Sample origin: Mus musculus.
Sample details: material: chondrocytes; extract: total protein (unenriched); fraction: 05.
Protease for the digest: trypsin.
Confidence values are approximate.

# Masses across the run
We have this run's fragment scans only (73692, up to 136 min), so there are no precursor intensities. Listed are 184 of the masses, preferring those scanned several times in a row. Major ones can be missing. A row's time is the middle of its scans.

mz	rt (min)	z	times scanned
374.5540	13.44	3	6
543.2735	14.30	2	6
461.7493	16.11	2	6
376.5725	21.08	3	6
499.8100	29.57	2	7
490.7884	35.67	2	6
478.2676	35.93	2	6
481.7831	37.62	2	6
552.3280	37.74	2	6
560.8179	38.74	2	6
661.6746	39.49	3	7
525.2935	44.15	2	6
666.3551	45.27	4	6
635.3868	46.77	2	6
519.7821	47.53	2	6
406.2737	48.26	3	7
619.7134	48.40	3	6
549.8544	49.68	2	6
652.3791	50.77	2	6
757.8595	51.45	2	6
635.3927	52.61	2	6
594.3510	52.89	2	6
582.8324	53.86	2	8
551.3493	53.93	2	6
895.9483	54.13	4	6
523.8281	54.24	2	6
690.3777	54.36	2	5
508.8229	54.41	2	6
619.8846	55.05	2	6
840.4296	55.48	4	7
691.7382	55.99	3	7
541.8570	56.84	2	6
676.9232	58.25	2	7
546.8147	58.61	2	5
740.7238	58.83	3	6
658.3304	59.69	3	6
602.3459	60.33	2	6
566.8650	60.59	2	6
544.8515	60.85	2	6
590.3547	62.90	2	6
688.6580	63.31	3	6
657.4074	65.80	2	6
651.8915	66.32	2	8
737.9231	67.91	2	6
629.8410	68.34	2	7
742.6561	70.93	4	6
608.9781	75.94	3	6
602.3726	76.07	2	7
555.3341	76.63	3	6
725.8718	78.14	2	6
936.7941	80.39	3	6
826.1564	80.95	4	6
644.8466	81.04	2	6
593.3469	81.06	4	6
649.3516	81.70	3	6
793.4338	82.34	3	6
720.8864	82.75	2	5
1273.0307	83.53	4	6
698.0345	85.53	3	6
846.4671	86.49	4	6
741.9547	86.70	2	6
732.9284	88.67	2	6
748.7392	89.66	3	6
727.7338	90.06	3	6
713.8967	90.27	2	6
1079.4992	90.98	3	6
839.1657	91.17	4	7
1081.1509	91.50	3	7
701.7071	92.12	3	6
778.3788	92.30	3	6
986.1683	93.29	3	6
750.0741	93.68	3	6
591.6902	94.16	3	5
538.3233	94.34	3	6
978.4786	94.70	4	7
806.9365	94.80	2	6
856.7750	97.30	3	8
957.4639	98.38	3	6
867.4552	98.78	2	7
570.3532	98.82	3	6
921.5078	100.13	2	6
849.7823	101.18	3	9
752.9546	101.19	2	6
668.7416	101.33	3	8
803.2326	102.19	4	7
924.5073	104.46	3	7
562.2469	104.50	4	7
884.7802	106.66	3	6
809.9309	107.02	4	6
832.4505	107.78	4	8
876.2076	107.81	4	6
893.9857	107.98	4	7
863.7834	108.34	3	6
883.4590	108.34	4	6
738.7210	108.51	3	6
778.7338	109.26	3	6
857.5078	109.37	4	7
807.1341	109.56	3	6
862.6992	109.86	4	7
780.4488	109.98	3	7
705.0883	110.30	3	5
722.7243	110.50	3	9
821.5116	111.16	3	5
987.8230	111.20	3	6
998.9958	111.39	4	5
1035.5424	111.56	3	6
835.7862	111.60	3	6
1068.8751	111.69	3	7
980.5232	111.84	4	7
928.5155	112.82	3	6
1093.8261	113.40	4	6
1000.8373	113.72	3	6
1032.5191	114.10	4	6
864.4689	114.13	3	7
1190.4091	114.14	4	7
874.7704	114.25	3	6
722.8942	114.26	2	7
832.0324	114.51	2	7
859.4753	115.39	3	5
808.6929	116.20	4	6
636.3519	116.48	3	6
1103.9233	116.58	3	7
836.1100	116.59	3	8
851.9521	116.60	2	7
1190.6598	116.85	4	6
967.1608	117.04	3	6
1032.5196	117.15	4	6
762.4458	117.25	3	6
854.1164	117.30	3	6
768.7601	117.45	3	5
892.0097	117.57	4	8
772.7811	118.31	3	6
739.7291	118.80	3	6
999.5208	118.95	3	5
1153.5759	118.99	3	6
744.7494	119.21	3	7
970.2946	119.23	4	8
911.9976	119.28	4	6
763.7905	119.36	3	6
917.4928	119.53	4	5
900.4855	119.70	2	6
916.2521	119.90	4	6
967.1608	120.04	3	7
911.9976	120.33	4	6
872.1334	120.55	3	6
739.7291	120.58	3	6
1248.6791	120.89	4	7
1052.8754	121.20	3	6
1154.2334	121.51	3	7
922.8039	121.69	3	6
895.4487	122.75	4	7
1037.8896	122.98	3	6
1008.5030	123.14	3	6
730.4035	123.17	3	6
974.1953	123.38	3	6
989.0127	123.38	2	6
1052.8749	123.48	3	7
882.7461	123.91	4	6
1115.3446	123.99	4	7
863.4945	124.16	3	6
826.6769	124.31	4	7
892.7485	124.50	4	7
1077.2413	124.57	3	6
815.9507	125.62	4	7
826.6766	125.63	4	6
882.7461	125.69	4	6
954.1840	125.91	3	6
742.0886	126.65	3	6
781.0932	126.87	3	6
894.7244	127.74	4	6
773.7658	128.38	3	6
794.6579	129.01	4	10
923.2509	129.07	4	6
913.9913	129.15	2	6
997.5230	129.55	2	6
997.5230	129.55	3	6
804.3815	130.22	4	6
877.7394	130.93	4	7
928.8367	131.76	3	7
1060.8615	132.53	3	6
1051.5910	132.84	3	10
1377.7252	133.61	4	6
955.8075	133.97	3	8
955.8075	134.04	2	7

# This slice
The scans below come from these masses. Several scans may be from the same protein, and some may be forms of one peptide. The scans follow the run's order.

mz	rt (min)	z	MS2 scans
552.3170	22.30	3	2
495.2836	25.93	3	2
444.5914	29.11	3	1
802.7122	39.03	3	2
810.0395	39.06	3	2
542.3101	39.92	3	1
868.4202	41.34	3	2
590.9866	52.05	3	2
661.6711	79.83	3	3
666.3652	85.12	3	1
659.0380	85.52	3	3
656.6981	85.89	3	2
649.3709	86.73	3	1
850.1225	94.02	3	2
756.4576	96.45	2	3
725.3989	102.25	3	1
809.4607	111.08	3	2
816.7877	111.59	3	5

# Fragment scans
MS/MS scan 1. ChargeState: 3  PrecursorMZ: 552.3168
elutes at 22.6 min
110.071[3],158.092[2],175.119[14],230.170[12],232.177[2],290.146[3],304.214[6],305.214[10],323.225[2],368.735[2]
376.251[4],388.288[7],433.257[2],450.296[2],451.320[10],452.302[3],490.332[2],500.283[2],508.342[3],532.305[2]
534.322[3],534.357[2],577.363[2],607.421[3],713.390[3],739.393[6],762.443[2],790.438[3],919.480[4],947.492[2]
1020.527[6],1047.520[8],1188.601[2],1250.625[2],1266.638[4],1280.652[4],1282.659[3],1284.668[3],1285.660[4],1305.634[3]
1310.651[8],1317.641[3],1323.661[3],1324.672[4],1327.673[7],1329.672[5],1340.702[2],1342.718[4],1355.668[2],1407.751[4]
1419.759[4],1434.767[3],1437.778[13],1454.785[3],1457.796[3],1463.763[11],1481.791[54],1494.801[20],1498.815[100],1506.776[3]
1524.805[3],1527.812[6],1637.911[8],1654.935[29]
Annotation:
- y1-NH3+, 158.092
- y1+, 175.119
- y2++, 304.214
- cleaved tag, 305.214
- y3++, 368.735
- b1+, 376.251
- y4++, 433.257
- y2+, 607.421
- a4+, 762.443
- b4+, 790.438
- b5+, 919.480
- precursor+, 1654.935
Putative peptide: (tmtpro)-AREEEEK(tmtpro)R (90%)

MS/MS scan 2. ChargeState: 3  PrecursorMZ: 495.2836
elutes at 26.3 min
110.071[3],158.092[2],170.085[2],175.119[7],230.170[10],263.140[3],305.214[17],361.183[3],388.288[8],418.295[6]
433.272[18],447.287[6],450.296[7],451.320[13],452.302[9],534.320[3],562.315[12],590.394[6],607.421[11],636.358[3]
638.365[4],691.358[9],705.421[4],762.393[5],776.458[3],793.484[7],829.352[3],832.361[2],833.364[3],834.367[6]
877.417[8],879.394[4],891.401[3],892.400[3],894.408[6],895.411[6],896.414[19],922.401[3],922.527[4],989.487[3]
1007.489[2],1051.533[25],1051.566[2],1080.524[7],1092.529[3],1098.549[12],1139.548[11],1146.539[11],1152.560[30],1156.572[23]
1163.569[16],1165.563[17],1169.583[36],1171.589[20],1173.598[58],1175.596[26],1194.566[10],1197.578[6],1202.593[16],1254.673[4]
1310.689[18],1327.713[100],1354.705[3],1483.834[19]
Annotation:
- cleaved tag, 305.214
- b1+, 433.272
- y1+, 451.320
- a2+, 534.320
- b2+, 562.315
- y2-NH3+, 590.394
- y2+, 607.421
- b3+, 691.358
- y3-NH3+, 705.421
- b4+, 762.393
- y4-NH3+, 776.458
- y4+, 793.484
- b5+, 877.417
- y5+, 922.527
- y6+, 1051.566
- precursor+, 1483.834
Putative peptide: (tmtpro)-QEEADRK(tmtpro) (90%)

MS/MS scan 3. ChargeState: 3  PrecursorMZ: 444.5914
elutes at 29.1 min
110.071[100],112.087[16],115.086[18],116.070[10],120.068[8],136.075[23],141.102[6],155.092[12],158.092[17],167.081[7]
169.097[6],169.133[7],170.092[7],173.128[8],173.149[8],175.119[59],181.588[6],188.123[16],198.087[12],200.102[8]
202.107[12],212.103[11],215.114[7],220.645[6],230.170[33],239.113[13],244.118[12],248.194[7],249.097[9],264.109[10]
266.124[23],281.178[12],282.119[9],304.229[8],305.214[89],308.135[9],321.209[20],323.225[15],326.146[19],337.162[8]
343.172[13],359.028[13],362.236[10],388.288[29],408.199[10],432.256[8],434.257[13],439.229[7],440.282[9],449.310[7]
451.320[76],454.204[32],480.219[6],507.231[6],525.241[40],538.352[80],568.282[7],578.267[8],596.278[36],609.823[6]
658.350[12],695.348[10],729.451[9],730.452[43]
Annotation:
- immonium H, 110.071
- cleaved tag, 305.214
- b3-H2O+, 308.135
- b3+, 326.146
- int HQA, 337.162
- int HQAA, 408.199
- y1+, 451.320
- b4+, 454.204
- b5-H2O+, 507.231
- b5+, 525.241
- y2+, 538.352
- a6+, 568.282
- b6-H2O+, 578.267
- b6+, 596.278
- b7+, 695.348
Putative peptide: STHQAAVVSK(tmtpro) (99%)

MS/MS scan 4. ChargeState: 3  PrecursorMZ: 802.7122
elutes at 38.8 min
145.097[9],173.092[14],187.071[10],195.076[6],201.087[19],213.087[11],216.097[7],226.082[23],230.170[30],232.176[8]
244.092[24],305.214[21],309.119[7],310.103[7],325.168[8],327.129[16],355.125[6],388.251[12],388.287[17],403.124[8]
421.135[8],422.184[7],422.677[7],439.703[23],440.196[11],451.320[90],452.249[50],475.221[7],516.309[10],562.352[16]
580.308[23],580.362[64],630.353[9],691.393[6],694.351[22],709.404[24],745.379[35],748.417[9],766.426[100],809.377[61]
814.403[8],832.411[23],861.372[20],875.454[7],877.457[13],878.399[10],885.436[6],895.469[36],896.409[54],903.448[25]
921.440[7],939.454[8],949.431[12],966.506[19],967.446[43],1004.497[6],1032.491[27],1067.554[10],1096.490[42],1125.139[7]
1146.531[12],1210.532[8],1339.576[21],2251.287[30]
Annotation:
- int TA-CO, 145.097
- int TA, 173.092
- int EG, 187.071
- int AE, 201.087
- int EN-CO, 216.097
- int EN-H2O, 226.082
- int EN, 244.092
- cleaved tag, 305.214
- y1+, 451.320
- b1+, 452.249
- b2-CH4SO+, 516.309
- y2-H2O+, 562.352
- b2+, 580.308
- y2+, 580.362
- b3-CH4SO+, 630.353
- y3-H2O+, 691.393
- b3+, 694.351
- y3+, 709.404
- b4-CH4SO+, 745.379
- y4-H2O+, 748.417
- y4+, 766.426
- b4+, 809.377
- b5-CH4SO+, 832.411
- y5-H2O+, 877.457
- b5-H2O+, 878.399
- y5+, 895.469
- b5+, 896.409
- b6-CH4SO+, 903.448
- a6+, 939.454
- b6-H2O+, 949.431
- y6+, 966.506
- b6+, 967.446
- b7-CH4SO+, 1032.491
- y7+, 1067.554
- b7+, 1096.490
- b8-CH4SO+, 1146.531
- b8+, 1210.532
- b9+, 1339.576
Putative peptide: (tmtpro)-M(ox)QNDSAENETAEGEEK(tmtpro) (99%)

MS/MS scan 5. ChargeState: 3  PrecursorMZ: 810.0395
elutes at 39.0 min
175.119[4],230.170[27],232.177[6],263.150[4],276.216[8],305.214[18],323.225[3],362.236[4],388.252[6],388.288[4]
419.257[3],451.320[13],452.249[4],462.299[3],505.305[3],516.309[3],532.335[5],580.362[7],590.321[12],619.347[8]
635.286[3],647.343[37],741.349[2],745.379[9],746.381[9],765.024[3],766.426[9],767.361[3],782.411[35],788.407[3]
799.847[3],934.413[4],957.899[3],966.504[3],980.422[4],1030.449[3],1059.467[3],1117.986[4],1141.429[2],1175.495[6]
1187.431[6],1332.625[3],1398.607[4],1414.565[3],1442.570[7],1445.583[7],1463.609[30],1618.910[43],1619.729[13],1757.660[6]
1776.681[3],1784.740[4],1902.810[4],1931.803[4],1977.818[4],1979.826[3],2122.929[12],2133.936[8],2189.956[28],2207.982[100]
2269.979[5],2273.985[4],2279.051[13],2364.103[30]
Annotation:
- cleaved tag, 305.214
- y1+, 451.320
- b1+, 452.249
- b2-CH4SO+, 516.309
- y2+, 580.362
- b4-CH4SO+, 745.379
- y4+, 766.426
- y6+, 966.504
- y15-NH3++, 980.422
- y9+, 1332.625
- b10-CH4SO+, 1398.607
- b10-NH3+, 1445.583
- y12+, 1619.729
- b14-CH4SO+, 1784.740
Putative peptide: (tmtpro)-M(ox)QNDSAENETAEGEEK(tmtpro) and a sodium ion in place of a proton (+21.982 Da), position not fixed by the fragments (40%)

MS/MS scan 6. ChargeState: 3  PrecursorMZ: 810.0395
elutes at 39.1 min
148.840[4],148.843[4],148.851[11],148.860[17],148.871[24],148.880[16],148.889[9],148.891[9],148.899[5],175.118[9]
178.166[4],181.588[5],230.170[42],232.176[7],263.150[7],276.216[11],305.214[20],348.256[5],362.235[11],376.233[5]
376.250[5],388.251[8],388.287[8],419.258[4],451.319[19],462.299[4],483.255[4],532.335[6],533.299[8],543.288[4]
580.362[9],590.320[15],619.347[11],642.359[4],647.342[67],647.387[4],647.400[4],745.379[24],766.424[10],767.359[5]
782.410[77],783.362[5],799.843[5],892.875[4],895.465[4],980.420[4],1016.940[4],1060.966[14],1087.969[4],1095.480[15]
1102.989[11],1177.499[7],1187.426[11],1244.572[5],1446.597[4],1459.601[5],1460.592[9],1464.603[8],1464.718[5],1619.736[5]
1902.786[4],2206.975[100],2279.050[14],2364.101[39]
Annotation:
- cleaved tag, 305.214
- y1+, 451.319
- y2+, 580.362
- b4-CH4SO+, 745.379
- y4+, 766.424
- y5+, 895.465
- y15-NH3++, 980.420
- y12+, 1619.736
Putative peptide: (tmtpro)-M(ox)QNDSAENETAEGEEK(tmtpro) plus a sodium ion in place of a proton (+21.982 Da), site not determined (40%)

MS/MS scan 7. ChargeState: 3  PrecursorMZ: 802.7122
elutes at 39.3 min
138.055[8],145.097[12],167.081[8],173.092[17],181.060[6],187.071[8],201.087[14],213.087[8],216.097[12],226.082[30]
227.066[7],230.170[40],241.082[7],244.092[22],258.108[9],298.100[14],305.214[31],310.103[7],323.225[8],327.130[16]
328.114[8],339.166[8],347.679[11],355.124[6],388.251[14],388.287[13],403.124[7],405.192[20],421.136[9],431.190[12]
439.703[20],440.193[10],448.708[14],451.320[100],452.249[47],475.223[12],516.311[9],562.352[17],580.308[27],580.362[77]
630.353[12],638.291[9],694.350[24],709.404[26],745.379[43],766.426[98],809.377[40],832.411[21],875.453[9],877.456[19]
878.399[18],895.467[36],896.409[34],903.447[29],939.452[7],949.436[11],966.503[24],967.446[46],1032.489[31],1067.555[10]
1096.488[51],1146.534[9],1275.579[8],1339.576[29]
The same precursor as scan 4. Recurring here: that scan's b9+, y1+, y2+, y3+, y4+, y5+, y6+ and y7+.
Annotation:
- int TA-CO, 145.097
- int TA, 173.092
- int EG, 187.071
- int AE, 201.087
- int EN-CO, 216.097
- int EN-H2O, 226.082
- int EN, 244.092
- int AEG, 258.108
- cleaved tag, 305.214
- y1+, 451.320
- b1+, 452.249
- b2-CH4SO+, 516.311
- y2-H2O+, 562.352
- b2+, 580.308
- y2+, 580.362
- b3-CH4SO+, 630.353
- b3+, 694.350
- y3+, 709.404
- b4-CH4SO+, 745.379
- y4+, 766.426
- b4+, 809.377
- b5-CH4SO+, 832.411
- y5-H2O+, 877.456
- b5-H2O+, 878.399
- y5+, 895.467
- b5+, 896.409
- b6-CH4SO+, 903.447
- a6+, 939.452
- b6-H2O+, 949.436
- y6+, 966.503
- b6+, 967.446
- b7-CH4SO+, 1032.489
- y7+, 1067.555
- b7+, 1096.488
- b8-CH4SO+, 1146.534
- b9-CH4SO+, 1275.579
- b9+, 1339.576
Putative peptide: (tmtpro)-M(ox)QNDSAENETAEGEEK(tmtpro) (99%)

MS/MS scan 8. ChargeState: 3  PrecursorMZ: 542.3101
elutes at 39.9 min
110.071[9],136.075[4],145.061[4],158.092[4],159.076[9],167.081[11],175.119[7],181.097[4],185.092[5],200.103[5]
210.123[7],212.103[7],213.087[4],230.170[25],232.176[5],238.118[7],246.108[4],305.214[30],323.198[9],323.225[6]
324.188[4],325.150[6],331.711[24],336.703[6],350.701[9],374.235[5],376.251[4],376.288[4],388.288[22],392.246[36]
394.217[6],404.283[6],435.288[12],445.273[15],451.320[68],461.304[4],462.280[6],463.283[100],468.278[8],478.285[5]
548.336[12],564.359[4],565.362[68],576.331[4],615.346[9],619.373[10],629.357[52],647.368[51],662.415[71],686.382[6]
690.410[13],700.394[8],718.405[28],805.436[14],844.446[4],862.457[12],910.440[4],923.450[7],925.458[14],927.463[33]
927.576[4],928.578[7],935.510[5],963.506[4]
Annotation:
- int SG, 145.061
- int SA, 159.076
- int PS-H2O, 167.081
- int PS, 185.092
- int PN, 212.103
- int SAS, 246.108
- cleaved tag, 305.214
- y3-NH3++, 323.198
- y3++, 331.711
- b1+, 392.246
- a2+, 435.288
- b2-H2O+, 445.273
- y1+, 451.320
- b2+, 463.283
- y2-NH3+, 548.336
- y2+, 565.362
- a4+, 619.373
- b4-H2O+, 629.357
- b4+, 647.368
- y3+, 662.415
- a5+, 690.410
- b5-H2O+, 700.394
- b5+, 718.405
- b6+, 805.436
- b7-H2O+, 844.446
- b7+, 862.457
- a8+, 935.510
- b8+, 963.506
Putative peptide: (tmtpro)-SAPSASGTPNK(tmtpro) (99%)

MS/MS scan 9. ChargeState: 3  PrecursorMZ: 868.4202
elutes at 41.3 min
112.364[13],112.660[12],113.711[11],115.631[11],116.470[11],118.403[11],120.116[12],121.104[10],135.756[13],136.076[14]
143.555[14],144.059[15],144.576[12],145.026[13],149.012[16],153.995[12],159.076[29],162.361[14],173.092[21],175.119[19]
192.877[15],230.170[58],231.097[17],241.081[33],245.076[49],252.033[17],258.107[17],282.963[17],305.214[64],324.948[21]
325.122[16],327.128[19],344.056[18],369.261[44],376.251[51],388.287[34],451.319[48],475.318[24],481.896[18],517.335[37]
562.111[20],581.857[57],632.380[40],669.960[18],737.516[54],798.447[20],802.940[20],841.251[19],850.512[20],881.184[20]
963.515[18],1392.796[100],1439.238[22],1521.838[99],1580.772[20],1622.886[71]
Annotation:
- y2-H2O+, 245.076
- cleaved tag, 305.214
- b1++, 369.261
- b4++, 517.335
- b5++, 581.857
- b6++, 632.380
- b1+, 737.516
- b9-H2O++, 802.940
- b7+, 1392.796
- b8+, 1521.838
- b9+, 1622.886
Putative peptide: (tmtpro)-K(tmtpro)PAQETEETSSQESAEED (90%)

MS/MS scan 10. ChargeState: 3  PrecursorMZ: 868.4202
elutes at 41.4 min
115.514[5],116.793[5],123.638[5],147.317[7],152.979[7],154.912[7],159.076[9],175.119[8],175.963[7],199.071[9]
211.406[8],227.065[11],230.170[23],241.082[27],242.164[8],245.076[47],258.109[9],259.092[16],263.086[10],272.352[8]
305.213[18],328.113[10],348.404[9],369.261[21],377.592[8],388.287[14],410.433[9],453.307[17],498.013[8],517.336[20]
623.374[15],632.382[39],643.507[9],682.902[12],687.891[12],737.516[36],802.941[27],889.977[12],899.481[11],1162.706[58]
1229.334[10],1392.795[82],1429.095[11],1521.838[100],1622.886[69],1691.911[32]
The same precursor as scan 9 and at about the same time. The peaks in common include scan 9's b1+, b1++, b4++, b6++, b7+, b8+ and b9+.
Annotation:
- int SA, 159.076
- int EE-H2O, 241.082
- y2-H2O+, 245.076
- int QE, 258.109
- int EE, 259.092
- y2+, 263.086
- cleaved tag, 305.213
- b1++, 369.261
- b3++, 453.307
- b4++, 517.336
- b6-H2O++, 623.374
- b6++, 632.382
- b7-H2O++, 687.891
- b1+, 737.516
- b9-H2O++, 802.941
- b11-H2O++, 889.977
- b5+, 1162.706
- b7+, 1392.795
- b8+, 1521.838
- b9+, 1622.886
- b10-H2O+, 1691.911
Putative peptide: (tmtpro)-K(tmtpro)PAQETEETSSQESAEED (99%)

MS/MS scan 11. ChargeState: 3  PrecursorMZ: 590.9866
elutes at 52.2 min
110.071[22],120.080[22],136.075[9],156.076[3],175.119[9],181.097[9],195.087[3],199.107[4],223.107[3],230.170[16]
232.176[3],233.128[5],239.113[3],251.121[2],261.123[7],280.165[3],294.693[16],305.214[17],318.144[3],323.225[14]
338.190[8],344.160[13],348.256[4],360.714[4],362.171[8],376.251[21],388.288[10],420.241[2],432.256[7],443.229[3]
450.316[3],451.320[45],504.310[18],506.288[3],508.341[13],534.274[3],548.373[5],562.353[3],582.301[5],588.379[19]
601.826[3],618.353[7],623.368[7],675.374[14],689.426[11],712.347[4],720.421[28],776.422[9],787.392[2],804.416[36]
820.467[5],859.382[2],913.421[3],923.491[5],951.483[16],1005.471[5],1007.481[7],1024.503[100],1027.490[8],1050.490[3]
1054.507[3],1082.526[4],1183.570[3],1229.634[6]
Annotation:
- immonium H, 110.071
- immonium F, 120.080
- int TH, 239.113
- y2++, 294.693
- cleaved tag, 305.214
- a1+, 348.256
- b1+, 376.251
- y1+, 451.320
- b2+, 504.310
- y2+, 588.379
- b3+, 618.353
- b4+, 675.374
- y3+, 689.426
- a5+, 776.422
- b5-NH3+, 787.392
- b5+, 804.416
- y4+, 820.467
- a6+, 923.491
- b6+, 951.483
- b7+, 1082.526
- b8+, 1183.570
Putative peptide: (tmtpro)-AQNGEFMTHK(tmtpro) (99%)

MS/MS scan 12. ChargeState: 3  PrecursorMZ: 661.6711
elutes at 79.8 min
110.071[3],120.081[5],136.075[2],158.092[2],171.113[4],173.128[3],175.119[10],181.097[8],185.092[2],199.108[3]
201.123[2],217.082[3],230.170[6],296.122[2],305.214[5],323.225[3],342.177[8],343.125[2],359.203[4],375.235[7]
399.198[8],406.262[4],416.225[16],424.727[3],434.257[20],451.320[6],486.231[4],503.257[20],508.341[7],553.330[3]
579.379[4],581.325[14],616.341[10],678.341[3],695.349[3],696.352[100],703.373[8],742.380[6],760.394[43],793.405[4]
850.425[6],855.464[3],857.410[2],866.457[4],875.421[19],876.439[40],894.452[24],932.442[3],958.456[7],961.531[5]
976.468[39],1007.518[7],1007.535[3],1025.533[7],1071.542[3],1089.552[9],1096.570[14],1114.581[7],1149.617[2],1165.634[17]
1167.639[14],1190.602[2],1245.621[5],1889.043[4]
Annotation:
- immonium F, 120.081
- y1-NH3+, 158.092
- int PT-CO, 171.113
- int SL-CO, 173.128
- y1+, 175.119
- int PT-H2O, 181.097
- int PS, 185.092
- int PT, 199.108
- int SL, 201.123
- int TD, 217.082
- cleaved tag, 305.214
- y3-NH3+, 342.177
- y3+, 359.203
- y4-NH3+, 399.198
- a1+, 406.262
- y4+, 416.225
- b1+, 434.257
- y5-NH3+, 486.231
- y5+, 503.257
- a2+, 553.330
- b2+, 581.325
- y6+, 616.341
- b3-H2O+, 678.341
- b3+, 696.352
- y7+, 703.373
- y8-H2O+, 742.380
- y8+, 760.394
- b4+, 793.405
- y9-H2O+, 857.410
- a5+, 866.457
- y9+, 875.421
- b5-H2O+, 876.439
- b5+, 894.452
- y10-H2O+, 958.456
- y10+, 976.468
- b6+, 1007.535
- y11-H2O+, 1071.542
- y11+, 1089.552
- y12+, 1190.602
Putative peptide: (tmtpro)-EFDPTITDGSLSGPSR (99%)

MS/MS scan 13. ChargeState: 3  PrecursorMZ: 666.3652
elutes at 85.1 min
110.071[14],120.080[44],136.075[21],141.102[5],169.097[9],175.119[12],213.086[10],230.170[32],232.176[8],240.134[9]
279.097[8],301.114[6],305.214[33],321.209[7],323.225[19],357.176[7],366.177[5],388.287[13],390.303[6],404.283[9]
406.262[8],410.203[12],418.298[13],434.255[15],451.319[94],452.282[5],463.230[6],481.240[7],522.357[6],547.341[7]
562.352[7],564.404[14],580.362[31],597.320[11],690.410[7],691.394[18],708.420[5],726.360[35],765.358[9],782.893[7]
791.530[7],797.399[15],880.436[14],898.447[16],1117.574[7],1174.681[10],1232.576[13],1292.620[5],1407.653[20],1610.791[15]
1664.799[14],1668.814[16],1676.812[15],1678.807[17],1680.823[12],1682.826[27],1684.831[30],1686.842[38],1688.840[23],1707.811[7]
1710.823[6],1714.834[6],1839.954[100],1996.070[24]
Annotation: no ion series assigned
Putative peptide: no peptide assigned

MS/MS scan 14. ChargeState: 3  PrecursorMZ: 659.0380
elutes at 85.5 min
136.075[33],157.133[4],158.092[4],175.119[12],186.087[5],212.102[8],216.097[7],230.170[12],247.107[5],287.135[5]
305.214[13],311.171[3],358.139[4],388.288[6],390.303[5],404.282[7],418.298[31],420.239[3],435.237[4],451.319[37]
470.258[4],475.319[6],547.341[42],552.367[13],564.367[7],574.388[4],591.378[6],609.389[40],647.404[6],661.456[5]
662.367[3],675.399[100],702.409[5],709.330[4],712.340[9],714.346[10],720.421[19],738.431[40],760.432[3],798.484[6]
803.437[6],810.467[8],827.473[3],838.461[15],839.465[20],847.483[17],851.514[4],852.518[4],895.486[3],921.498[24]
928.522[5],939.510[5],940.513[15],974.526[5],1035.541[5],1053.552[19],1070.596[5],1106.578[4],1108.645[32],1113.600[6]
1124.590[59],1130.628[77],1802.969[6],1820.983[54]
Annotation:
- immonium Y, 136.075
- int NA-CO, 158.092
- int NA, 186.087
- int TN, 216.097
- int TNA, 287.135
- cleaved tag, 305.214
- a1+, 390.303
- b1+, 418.298
- y1+, 451.319
- b2+, 547.341
- y2+, 552.367
- y3-H2O+, 591.378
- y3+, 609.389
- a3+, 647.404
- b3+, 675.399
- y4-H2O+, 720.421
- y4+, 738.431
- a4+, 810.467
- b4+, 838.461
- y5+, 851.514
- y5+ M+1, 852.518
- b5-H2O+, 921.498
- b5+, 939.510
- b6-H2O+, 1035.541
- b6+, 1053.552
- b7-H2O+, 1106.578
- b7+, 1124.590
Putative peptide: (tmtpro)-LEQYTNAIEGTK(tmtpro) (99%)

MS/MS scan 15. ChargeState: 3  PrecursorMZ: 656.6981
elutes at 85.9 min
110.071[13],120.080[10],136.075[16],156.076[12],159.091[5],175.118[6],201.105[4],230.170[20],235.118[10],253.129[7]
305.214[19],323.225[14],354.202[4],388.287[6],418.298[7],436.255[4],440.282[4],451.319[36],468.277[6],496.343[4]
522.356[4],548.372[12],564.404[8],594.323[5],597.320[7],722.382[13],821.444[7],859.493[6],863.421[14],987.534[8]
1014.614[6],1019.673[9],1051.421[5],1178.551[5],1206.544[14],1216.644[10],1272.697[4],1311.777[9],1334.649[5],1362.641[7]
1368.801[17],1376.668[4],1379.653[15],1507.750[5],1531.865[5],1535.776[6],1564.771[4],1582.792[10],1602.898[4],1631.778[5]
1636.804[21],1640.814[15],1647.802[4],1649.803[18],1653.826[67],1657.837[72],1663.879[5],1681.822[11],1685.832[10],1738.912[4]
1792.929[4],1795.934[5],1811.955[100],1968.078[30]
Annotation:
- immonium Y, 136.075
- cleaved tag, 305.214
- a1+, 440.282
- y1+, 451.319
- b1+, 468.277
- y2+, 564.404
- b2+, 597.320
- y6+, 1014.614
- a7+, 1178.551
- b7+, 1206.544
- y8+, 1272.697
- precursor+, 1968.078
Putative peptide: (tmtpro)-YEVEETEVVIK(tmtpro) with a sodium ion in place of a proton (+21.982 Da) (unlocalised) (40%)

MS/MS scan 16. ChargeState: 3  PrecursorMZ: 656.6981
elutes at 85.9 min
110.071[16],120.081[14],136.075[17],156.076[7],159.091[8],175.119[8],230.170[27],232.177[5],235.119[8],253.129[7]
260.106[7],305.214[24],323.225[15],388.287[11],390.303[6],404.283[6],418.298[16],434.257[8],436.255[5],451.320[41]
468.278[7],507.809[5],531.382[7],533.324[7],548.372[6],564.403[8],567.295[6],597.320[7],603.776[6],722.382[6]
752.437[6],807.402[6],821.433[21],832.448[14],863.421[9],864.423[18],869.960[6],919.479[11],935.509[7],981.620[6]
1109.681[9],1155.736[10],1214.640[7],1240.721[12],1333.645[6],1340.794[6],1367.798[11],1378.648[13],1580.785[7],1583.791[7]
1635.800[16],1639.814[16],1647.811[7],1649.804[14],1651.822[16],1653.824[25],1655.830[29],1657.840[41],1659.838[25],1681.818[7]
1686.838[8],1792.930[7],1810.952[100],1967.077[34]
Annotation:
- immonium Y, 136.075
- cleaved tag, 305.214
- y1+, 451.320
- b1+, 468.278
- y6++, 507.809
- y2+, 564.403
- b2+, 597.320
Putative peptide: (tmtpro)-YEVEETEVVIK(tmtpro) + a sodium ion in place of a proton (+21.982 Da) (site open) (40%)

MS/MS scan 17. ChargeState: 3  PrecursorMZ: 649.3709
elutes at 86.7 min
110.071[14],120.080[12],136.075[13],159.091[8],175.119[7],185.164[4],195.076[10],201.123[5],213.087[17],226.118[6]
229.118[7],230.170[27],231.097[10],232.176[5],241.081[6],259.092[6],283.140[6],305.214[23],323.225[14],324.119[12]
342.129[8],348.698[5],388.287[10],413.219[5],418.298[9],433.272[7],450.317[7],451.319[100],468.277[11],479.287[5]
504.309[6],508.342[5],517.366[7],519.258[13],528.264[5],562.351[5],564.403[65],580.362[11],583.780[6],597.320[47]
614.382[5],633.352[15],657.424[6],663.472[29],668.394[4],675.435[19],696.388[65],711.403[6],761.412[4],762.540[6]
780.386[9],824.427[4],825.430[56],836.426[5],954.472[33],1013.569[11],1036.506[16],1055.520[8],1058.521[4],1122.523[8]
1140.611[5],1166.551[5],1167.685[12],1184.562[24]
Annotation:
- immonium Y, 136.075
- int EV-CO, 201.123
- int ET-H2O, 213.087
- int EV, 229.118
- int ET, 231.097
- int EE-H2O, 241.081
- int EE, 259.092
- cleaved tag, 305.214
- y1+, 451.319
- b1+, 468.277
- y2+, 564.403
- b2+, 597.320
- y3+, 663.472
- a3+, 668.394
- b3+, 696.388
- y4+, 762.540
- b4+, 825.430
- b5+, 954.472
- b6+, 1055.520
- b7-H2O+, 1166.551
- b7+, 1184.562
Putative peptide: (tmtpro)-YEVEETEVVIK(tmtpro) (99%)

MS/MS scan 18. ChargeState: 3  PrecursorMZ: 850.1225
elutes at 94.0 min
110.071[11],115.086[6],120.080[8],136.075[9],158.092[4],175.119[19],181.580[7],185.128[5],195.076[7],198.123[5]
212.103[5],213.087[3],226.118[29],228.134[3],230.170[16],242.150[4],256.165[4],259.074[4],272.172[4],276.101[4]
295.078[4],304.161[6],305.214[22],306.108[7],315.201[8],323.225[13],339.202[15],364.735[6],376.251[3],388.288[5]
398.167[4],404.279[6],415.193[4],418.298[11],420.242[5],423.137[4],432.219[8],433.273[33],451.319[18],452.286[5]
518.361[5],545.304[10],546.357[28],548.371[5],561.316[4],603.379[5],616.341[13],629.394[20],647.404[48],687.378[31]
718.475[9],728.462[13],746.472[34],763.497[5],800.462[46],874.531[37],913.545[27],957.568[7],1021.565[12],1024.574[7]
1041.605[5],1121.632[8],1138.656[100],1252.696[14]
Annotation:
- y1-NH3+, 158.092
- y1+, 175.119
- int LA, 185.128
- int PQ-CO, 198.123
- int NP, 212.103
- int PQ, 226.118
- int VQ, 228.134
- int QI, 242.150
- int LAA, 256.165
- int QM(ox), 276.101
- int M(ox)M(ox), 295.078
- y2+, 304.161
- cleaved tag, 305.214
- int PQI, 339.202
- y3-NH3+, 415.193
- int QM(ox)M(ox), 423.137
- y3+, 432.219
- b1+, 433.273
- int PQIL, 452.286
- a2+, 518.361
- y4+, 545.304
- b2+, 546.357
- y10-NH3++, 561.316
- y5+, 616.341
- b3-H2O+, 629.394
- b3+, 647.404
- y6+, 687.378
- a4+, 718.475
- b4-H2O+, 728.462
- b4+, 746.472
- y7+, 800.462
- b5+, 874.531
- y8+, 913.545
- b6-CH4SO+, 957.568
- b6+, 1021.565
- y9-NH3+, 1024.574
- y9+, 1041.605
- y10-NH3+, 1121.632
- y10+, 1138.656
- y11+, 1252.696
Putative peptide: (tmtpro)-QLTVQM(ox)M(ox)QNPQILAALQER (99%)

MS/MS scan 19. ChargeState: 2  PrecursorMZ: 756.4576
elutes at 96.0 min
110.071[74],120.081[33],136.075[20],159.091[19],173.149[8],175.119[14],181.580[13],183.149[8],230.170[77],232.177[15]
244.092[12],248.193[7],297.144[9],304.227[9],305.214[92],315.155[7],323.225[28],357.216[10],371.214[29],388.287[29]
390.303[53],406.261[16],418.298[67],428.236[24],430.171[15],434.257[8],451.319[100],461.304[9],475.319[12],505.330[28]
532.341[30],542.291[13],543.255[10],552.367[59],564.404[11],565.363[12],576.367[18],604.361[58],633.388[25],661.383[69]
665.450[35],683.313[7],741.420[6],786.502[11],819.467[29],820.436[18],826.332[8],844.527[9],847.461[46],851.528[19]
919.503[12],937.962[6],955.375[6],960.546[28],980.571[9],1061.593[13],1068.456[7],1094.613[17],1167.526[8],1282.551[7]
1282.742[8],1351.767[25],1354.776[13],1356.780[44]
Annotation:
- immonium W, 159.091
- cleaved tag, 305.214
- a1+, 390.303
- b1+, 418.298
- int NEW, 430.171
- y1+, 451.319
- b2+, 532.341
- int NEWL, 543.255
- y2+, 552.367
- a3+, 633.388
- b3+, 661.383
- y3+, 665.450
- a4+, 819.467
- b4+, 847.461
- y4+, 851.528
- b5+, 960.546
- y5+, 980.571
- b6+, 1061.593
- y6+, 1094.613
Putative peptide: (tmtpro)-INEWLTK(tmtpro) (99%)

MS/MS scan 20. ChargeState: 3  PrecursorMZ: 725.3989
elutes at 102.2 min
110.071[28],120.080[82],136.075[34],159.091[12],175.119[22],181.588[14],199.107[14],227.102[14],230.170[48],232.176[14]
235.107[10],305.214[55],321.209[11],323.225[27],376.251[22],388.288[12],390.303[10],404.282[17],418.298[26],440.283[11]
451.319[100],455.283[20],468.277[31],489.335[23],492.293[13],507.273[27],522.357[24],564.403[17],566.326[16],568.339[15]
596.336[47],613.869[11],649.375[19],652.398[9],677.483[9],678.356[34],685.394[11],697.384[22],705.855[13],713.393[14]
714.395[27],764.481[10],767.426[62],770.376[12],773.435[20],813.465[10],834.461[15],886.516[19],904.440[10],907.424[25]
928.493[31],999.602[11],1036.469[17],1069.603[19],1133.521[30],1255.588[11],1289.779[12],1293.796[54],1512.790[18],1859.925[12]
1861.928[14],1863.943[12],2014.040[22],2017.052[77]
Annotation:
- cleaved tag, 305.214
- y1+, 451.319
- b2+, 507.273
- y2+, 564.403
- y4+, 764.481
- y13++, 834.461
Putative peptide: (tmtpro)-SDAPTGDVLLDEALK(tmtpro) + a sodium ion in place of a proton (+21.982 Da) (site open) (40%)

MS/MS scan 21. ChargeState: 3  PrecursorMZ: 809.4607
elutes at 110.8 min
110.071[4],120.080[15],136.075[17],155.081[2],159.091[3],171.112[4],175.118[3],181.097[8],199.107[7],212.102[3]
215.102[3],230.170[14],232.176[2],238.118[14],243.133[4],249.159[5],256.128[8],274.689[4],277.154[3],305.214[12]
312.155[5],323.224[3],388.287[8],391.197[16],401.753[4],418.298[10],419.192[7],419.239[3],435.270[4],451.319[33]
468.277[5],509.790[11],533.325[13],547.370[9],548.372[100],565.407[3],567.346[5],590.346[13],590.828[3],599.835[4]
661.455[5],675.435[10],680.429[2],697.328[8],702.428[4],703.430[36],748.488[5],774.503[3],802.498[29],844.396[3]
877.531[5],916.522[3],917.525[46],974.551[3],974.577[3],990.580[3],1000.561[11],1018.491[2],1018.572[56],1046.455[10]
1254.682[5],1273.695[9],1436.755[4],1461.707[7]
Annotation:
- immonium Y, 136.075
- int GL, 171.112
- int TP-H2O, 181.097
- int TP, 199.107
- int VD, 215.102
- int PTG-H2O, 238.118
- int IE, 243.133
- int YI-CO, 249.159
- int PTG, 256.128
- y2++, 274.689
- int YI, 277.154
- cleaved tag, 305.214
- b1+, 418.298
- int PTGY, 419.192
- y1+, 451.319
- b2+, 533.325
- y2+, 548.372
- b3+, 590.346
- y3+, 661.455
- a4+, 675.435
- b4+, 703.430
- y4+, 748.488
- a5+, 774.503
- b5+, 802.498
- y5+, 877.531
- b6+, 917.525
- a7+, 990.580
- b7-H2O+, 1000.561
- b7+, 1018.572
- b10+, 1273.695
- b11+, 1436.755
Putative peptide: (tmtpro)-LDGLVDTPTGYIESLPK(tmtpro) (99%)

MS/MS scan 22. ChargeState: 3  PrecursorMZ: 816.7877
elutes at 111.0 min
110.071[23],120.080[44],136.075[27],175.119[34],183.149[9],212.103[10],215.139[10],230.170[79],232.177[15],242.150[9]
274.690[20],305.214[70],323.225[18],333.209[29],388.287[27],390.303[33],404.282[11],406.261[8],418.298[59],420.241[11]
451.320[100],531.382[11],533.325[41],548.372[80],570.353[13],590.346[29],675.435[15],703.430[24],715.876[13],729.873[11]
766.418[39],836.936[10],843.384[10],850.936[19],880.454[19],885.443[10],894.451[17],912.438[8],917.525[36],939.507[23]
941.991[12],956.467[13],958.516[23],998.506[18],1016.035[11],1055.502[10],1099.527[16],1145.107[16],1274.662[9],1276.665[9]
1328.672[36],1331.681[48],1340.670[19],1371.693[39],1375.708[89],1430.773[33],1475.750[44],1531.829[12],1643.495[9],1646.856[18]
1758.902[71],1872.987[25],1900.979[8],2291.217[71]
Relative to scan 21, this peptide measures about 21.98 Da heavier. Recurring here: that scan's b1+, b2+, b3+, b4+, b6+, y1+, y2+ and y2++.
Annotation:
- immonium Y, 136.075
- y2++, 274.690
- cleaved tag, 305.214
- a1+, 390.303
- b1+, 418.298
- y1+, 451.320
- b2+, 533.325
- y2+, 548.372
- b3+, 590.346
- a4+, 675.435
- b4+, 703.430
- y11++, 766.418
- b6+, 917.525
- y15++, 958.516
- y16++, 1016.035
- y10+, 1430.773
- y11+, 1531.829
- y12+, 1646.856
- a15+, 1872.987
- b15+, 1900.979
Putative peptide: (tmtpro)-LDGLVDTPTGYIESLPK(tmtpro) plus a sodium ion in place of a proton (+21.982 Da), site not determined (90%)

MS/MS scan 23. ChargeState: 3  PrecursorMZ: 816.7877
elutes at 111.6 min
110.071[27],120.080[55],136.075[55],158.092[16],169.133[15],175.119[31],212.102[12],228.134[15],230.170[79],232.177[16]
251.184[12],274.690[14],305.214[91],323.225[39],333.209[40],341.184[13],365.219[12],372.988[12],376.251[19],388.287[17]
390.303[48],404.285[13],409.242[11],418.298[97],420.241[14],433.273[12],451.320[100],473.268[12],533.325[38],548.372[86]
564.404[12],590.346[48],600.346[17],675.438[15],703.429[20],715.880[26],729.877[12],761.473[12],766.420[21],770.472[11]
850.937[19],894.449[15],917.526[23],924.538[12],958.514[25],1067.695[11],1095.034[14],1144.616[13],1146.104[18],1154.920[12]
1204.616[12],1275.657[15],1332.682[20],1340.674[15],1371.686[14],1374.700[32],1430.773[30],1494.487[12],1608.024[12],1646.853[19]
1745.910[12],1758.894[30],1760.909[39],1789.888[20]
Same precursor as scan 22. The peaks in common include that scan's b6+, y1+, y2+, y2++, y10+, y11++, y12+ and y15++.
Annotation:
- immonium Y, 136.075
- y2++, 274.690
- cleaved tag, 305.214
- a1+, 390.303
- b1+, 418.298
- y1+, 451.320
- b2+, 533.325
- y2+, 548.372
- b3+, 590.346
- a4+, 675.438
- b4+, 703.429
- y11++, 766.420
- b6+, 917.526
- y15++, 958.514
- y10+, 1430.773
- y12+, 1646.853
- y13+, 1745.910
Putative peptide: (tmtpro)-LDGLVDTPTGYIESLPK(tmtpro) + a sodium ion in place of a proton (+21.982 Da) (site open) (90%)

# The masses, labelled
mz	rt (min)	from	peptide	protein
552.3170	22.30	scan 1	(tmtpro)-AREEEEK(tmtpro)R	Cald1 (or a close relative)
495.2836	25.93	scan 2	(tmtpro)-QEEADRK(tmtpro)	Cald1
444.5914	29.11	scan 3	STHQAAVVSK(tmtpro)	Cald1
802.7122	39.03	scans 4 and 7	(tmtpro)-M(ox)QNDSAENETAEGEEK(tmtpro)	Cald1
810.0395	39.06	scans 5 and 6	(tmtpro)-M(ox)QNDSAENETAEGEEK(tmtpro) and a sodium ion in place of a proton (+21.982 Da), position not fixed by the fragments (only a guess)	Cald1, if the peptide is right
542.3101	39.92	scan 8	(tmtpro)-SAPSASGTPNK(tmtpro)	Cald1
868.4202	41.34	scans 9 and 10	(tmtpro)-K(tmtpro)PAQETEETSSQESAEED	Hmga2
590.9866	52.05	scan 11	(tmtpro)-AQNGEFMTHK(tmtpro)	Cald1
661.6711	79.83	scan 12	(tmtpro)-EFDPTITDGSLSGPSR	Cald1
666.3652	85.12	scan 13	unlabelled	-
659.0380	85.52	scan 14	(tmtpro)-LEQYTNAIEGTK(tmtpro)	Cald1
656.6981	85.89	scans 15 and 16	(tmtpro)-YEVEETEVVIK(tmtpro) + a sodium ion in place of a proton (+21.982 Da) (site open) (only a guess)	Cald1, if the peptide is right
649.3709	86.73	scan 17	(tmtpro)-YEVEETEVVIK(tmtpro)	Cald1
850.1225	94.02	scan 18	(tmtpro)-QLTVQM(ox)M(ox)QNPQILAALQER	Nap1l1
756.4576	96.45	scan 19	(tmtpro)-INEWLTK(tmtpro)	Cald1
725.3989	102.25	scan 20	(tmtpro)-SDAPTGDVLLDEALK(tmtpro), carrying a sodium ion in place of a proton (+21.982 Da) at an undetermined site (only a guess)	Golph3, if the peptide is right
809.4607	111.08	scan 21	(tmtpro)-LDGLVDTPTGYIESLPK(tmtpro)	Nap1l1
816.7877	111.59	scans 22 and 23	(tmtpro)-LDGLVDTPTGYIESLPK(tmtpro) with a sodium ion in place of a proton (+21.982 Da) (unlocalised)	Nap1l1

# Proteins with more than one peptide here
- Scans 1, 2, 3, 4, 7, 8, 11, 12, 14, 17 and 19: 10 peptides of Caldesmon 1 (Cald1, E9QA15). These scans cover residues 120-135, 137-152, 160-170, 470-479, 564-578, 640-649, 654-665, 698-708 and 721-727 of its 768 residues. 1 of the peptides could also come from a close relative. Scans 5, 6, 15 and 16 may belong here too.
- Scans 18, 21, 22 and 23: 2 peptides of Nucleosome assembly protein 1-like 1 (Nap1l1, P28656). These scans cover residues 37-72 of its 391 residues.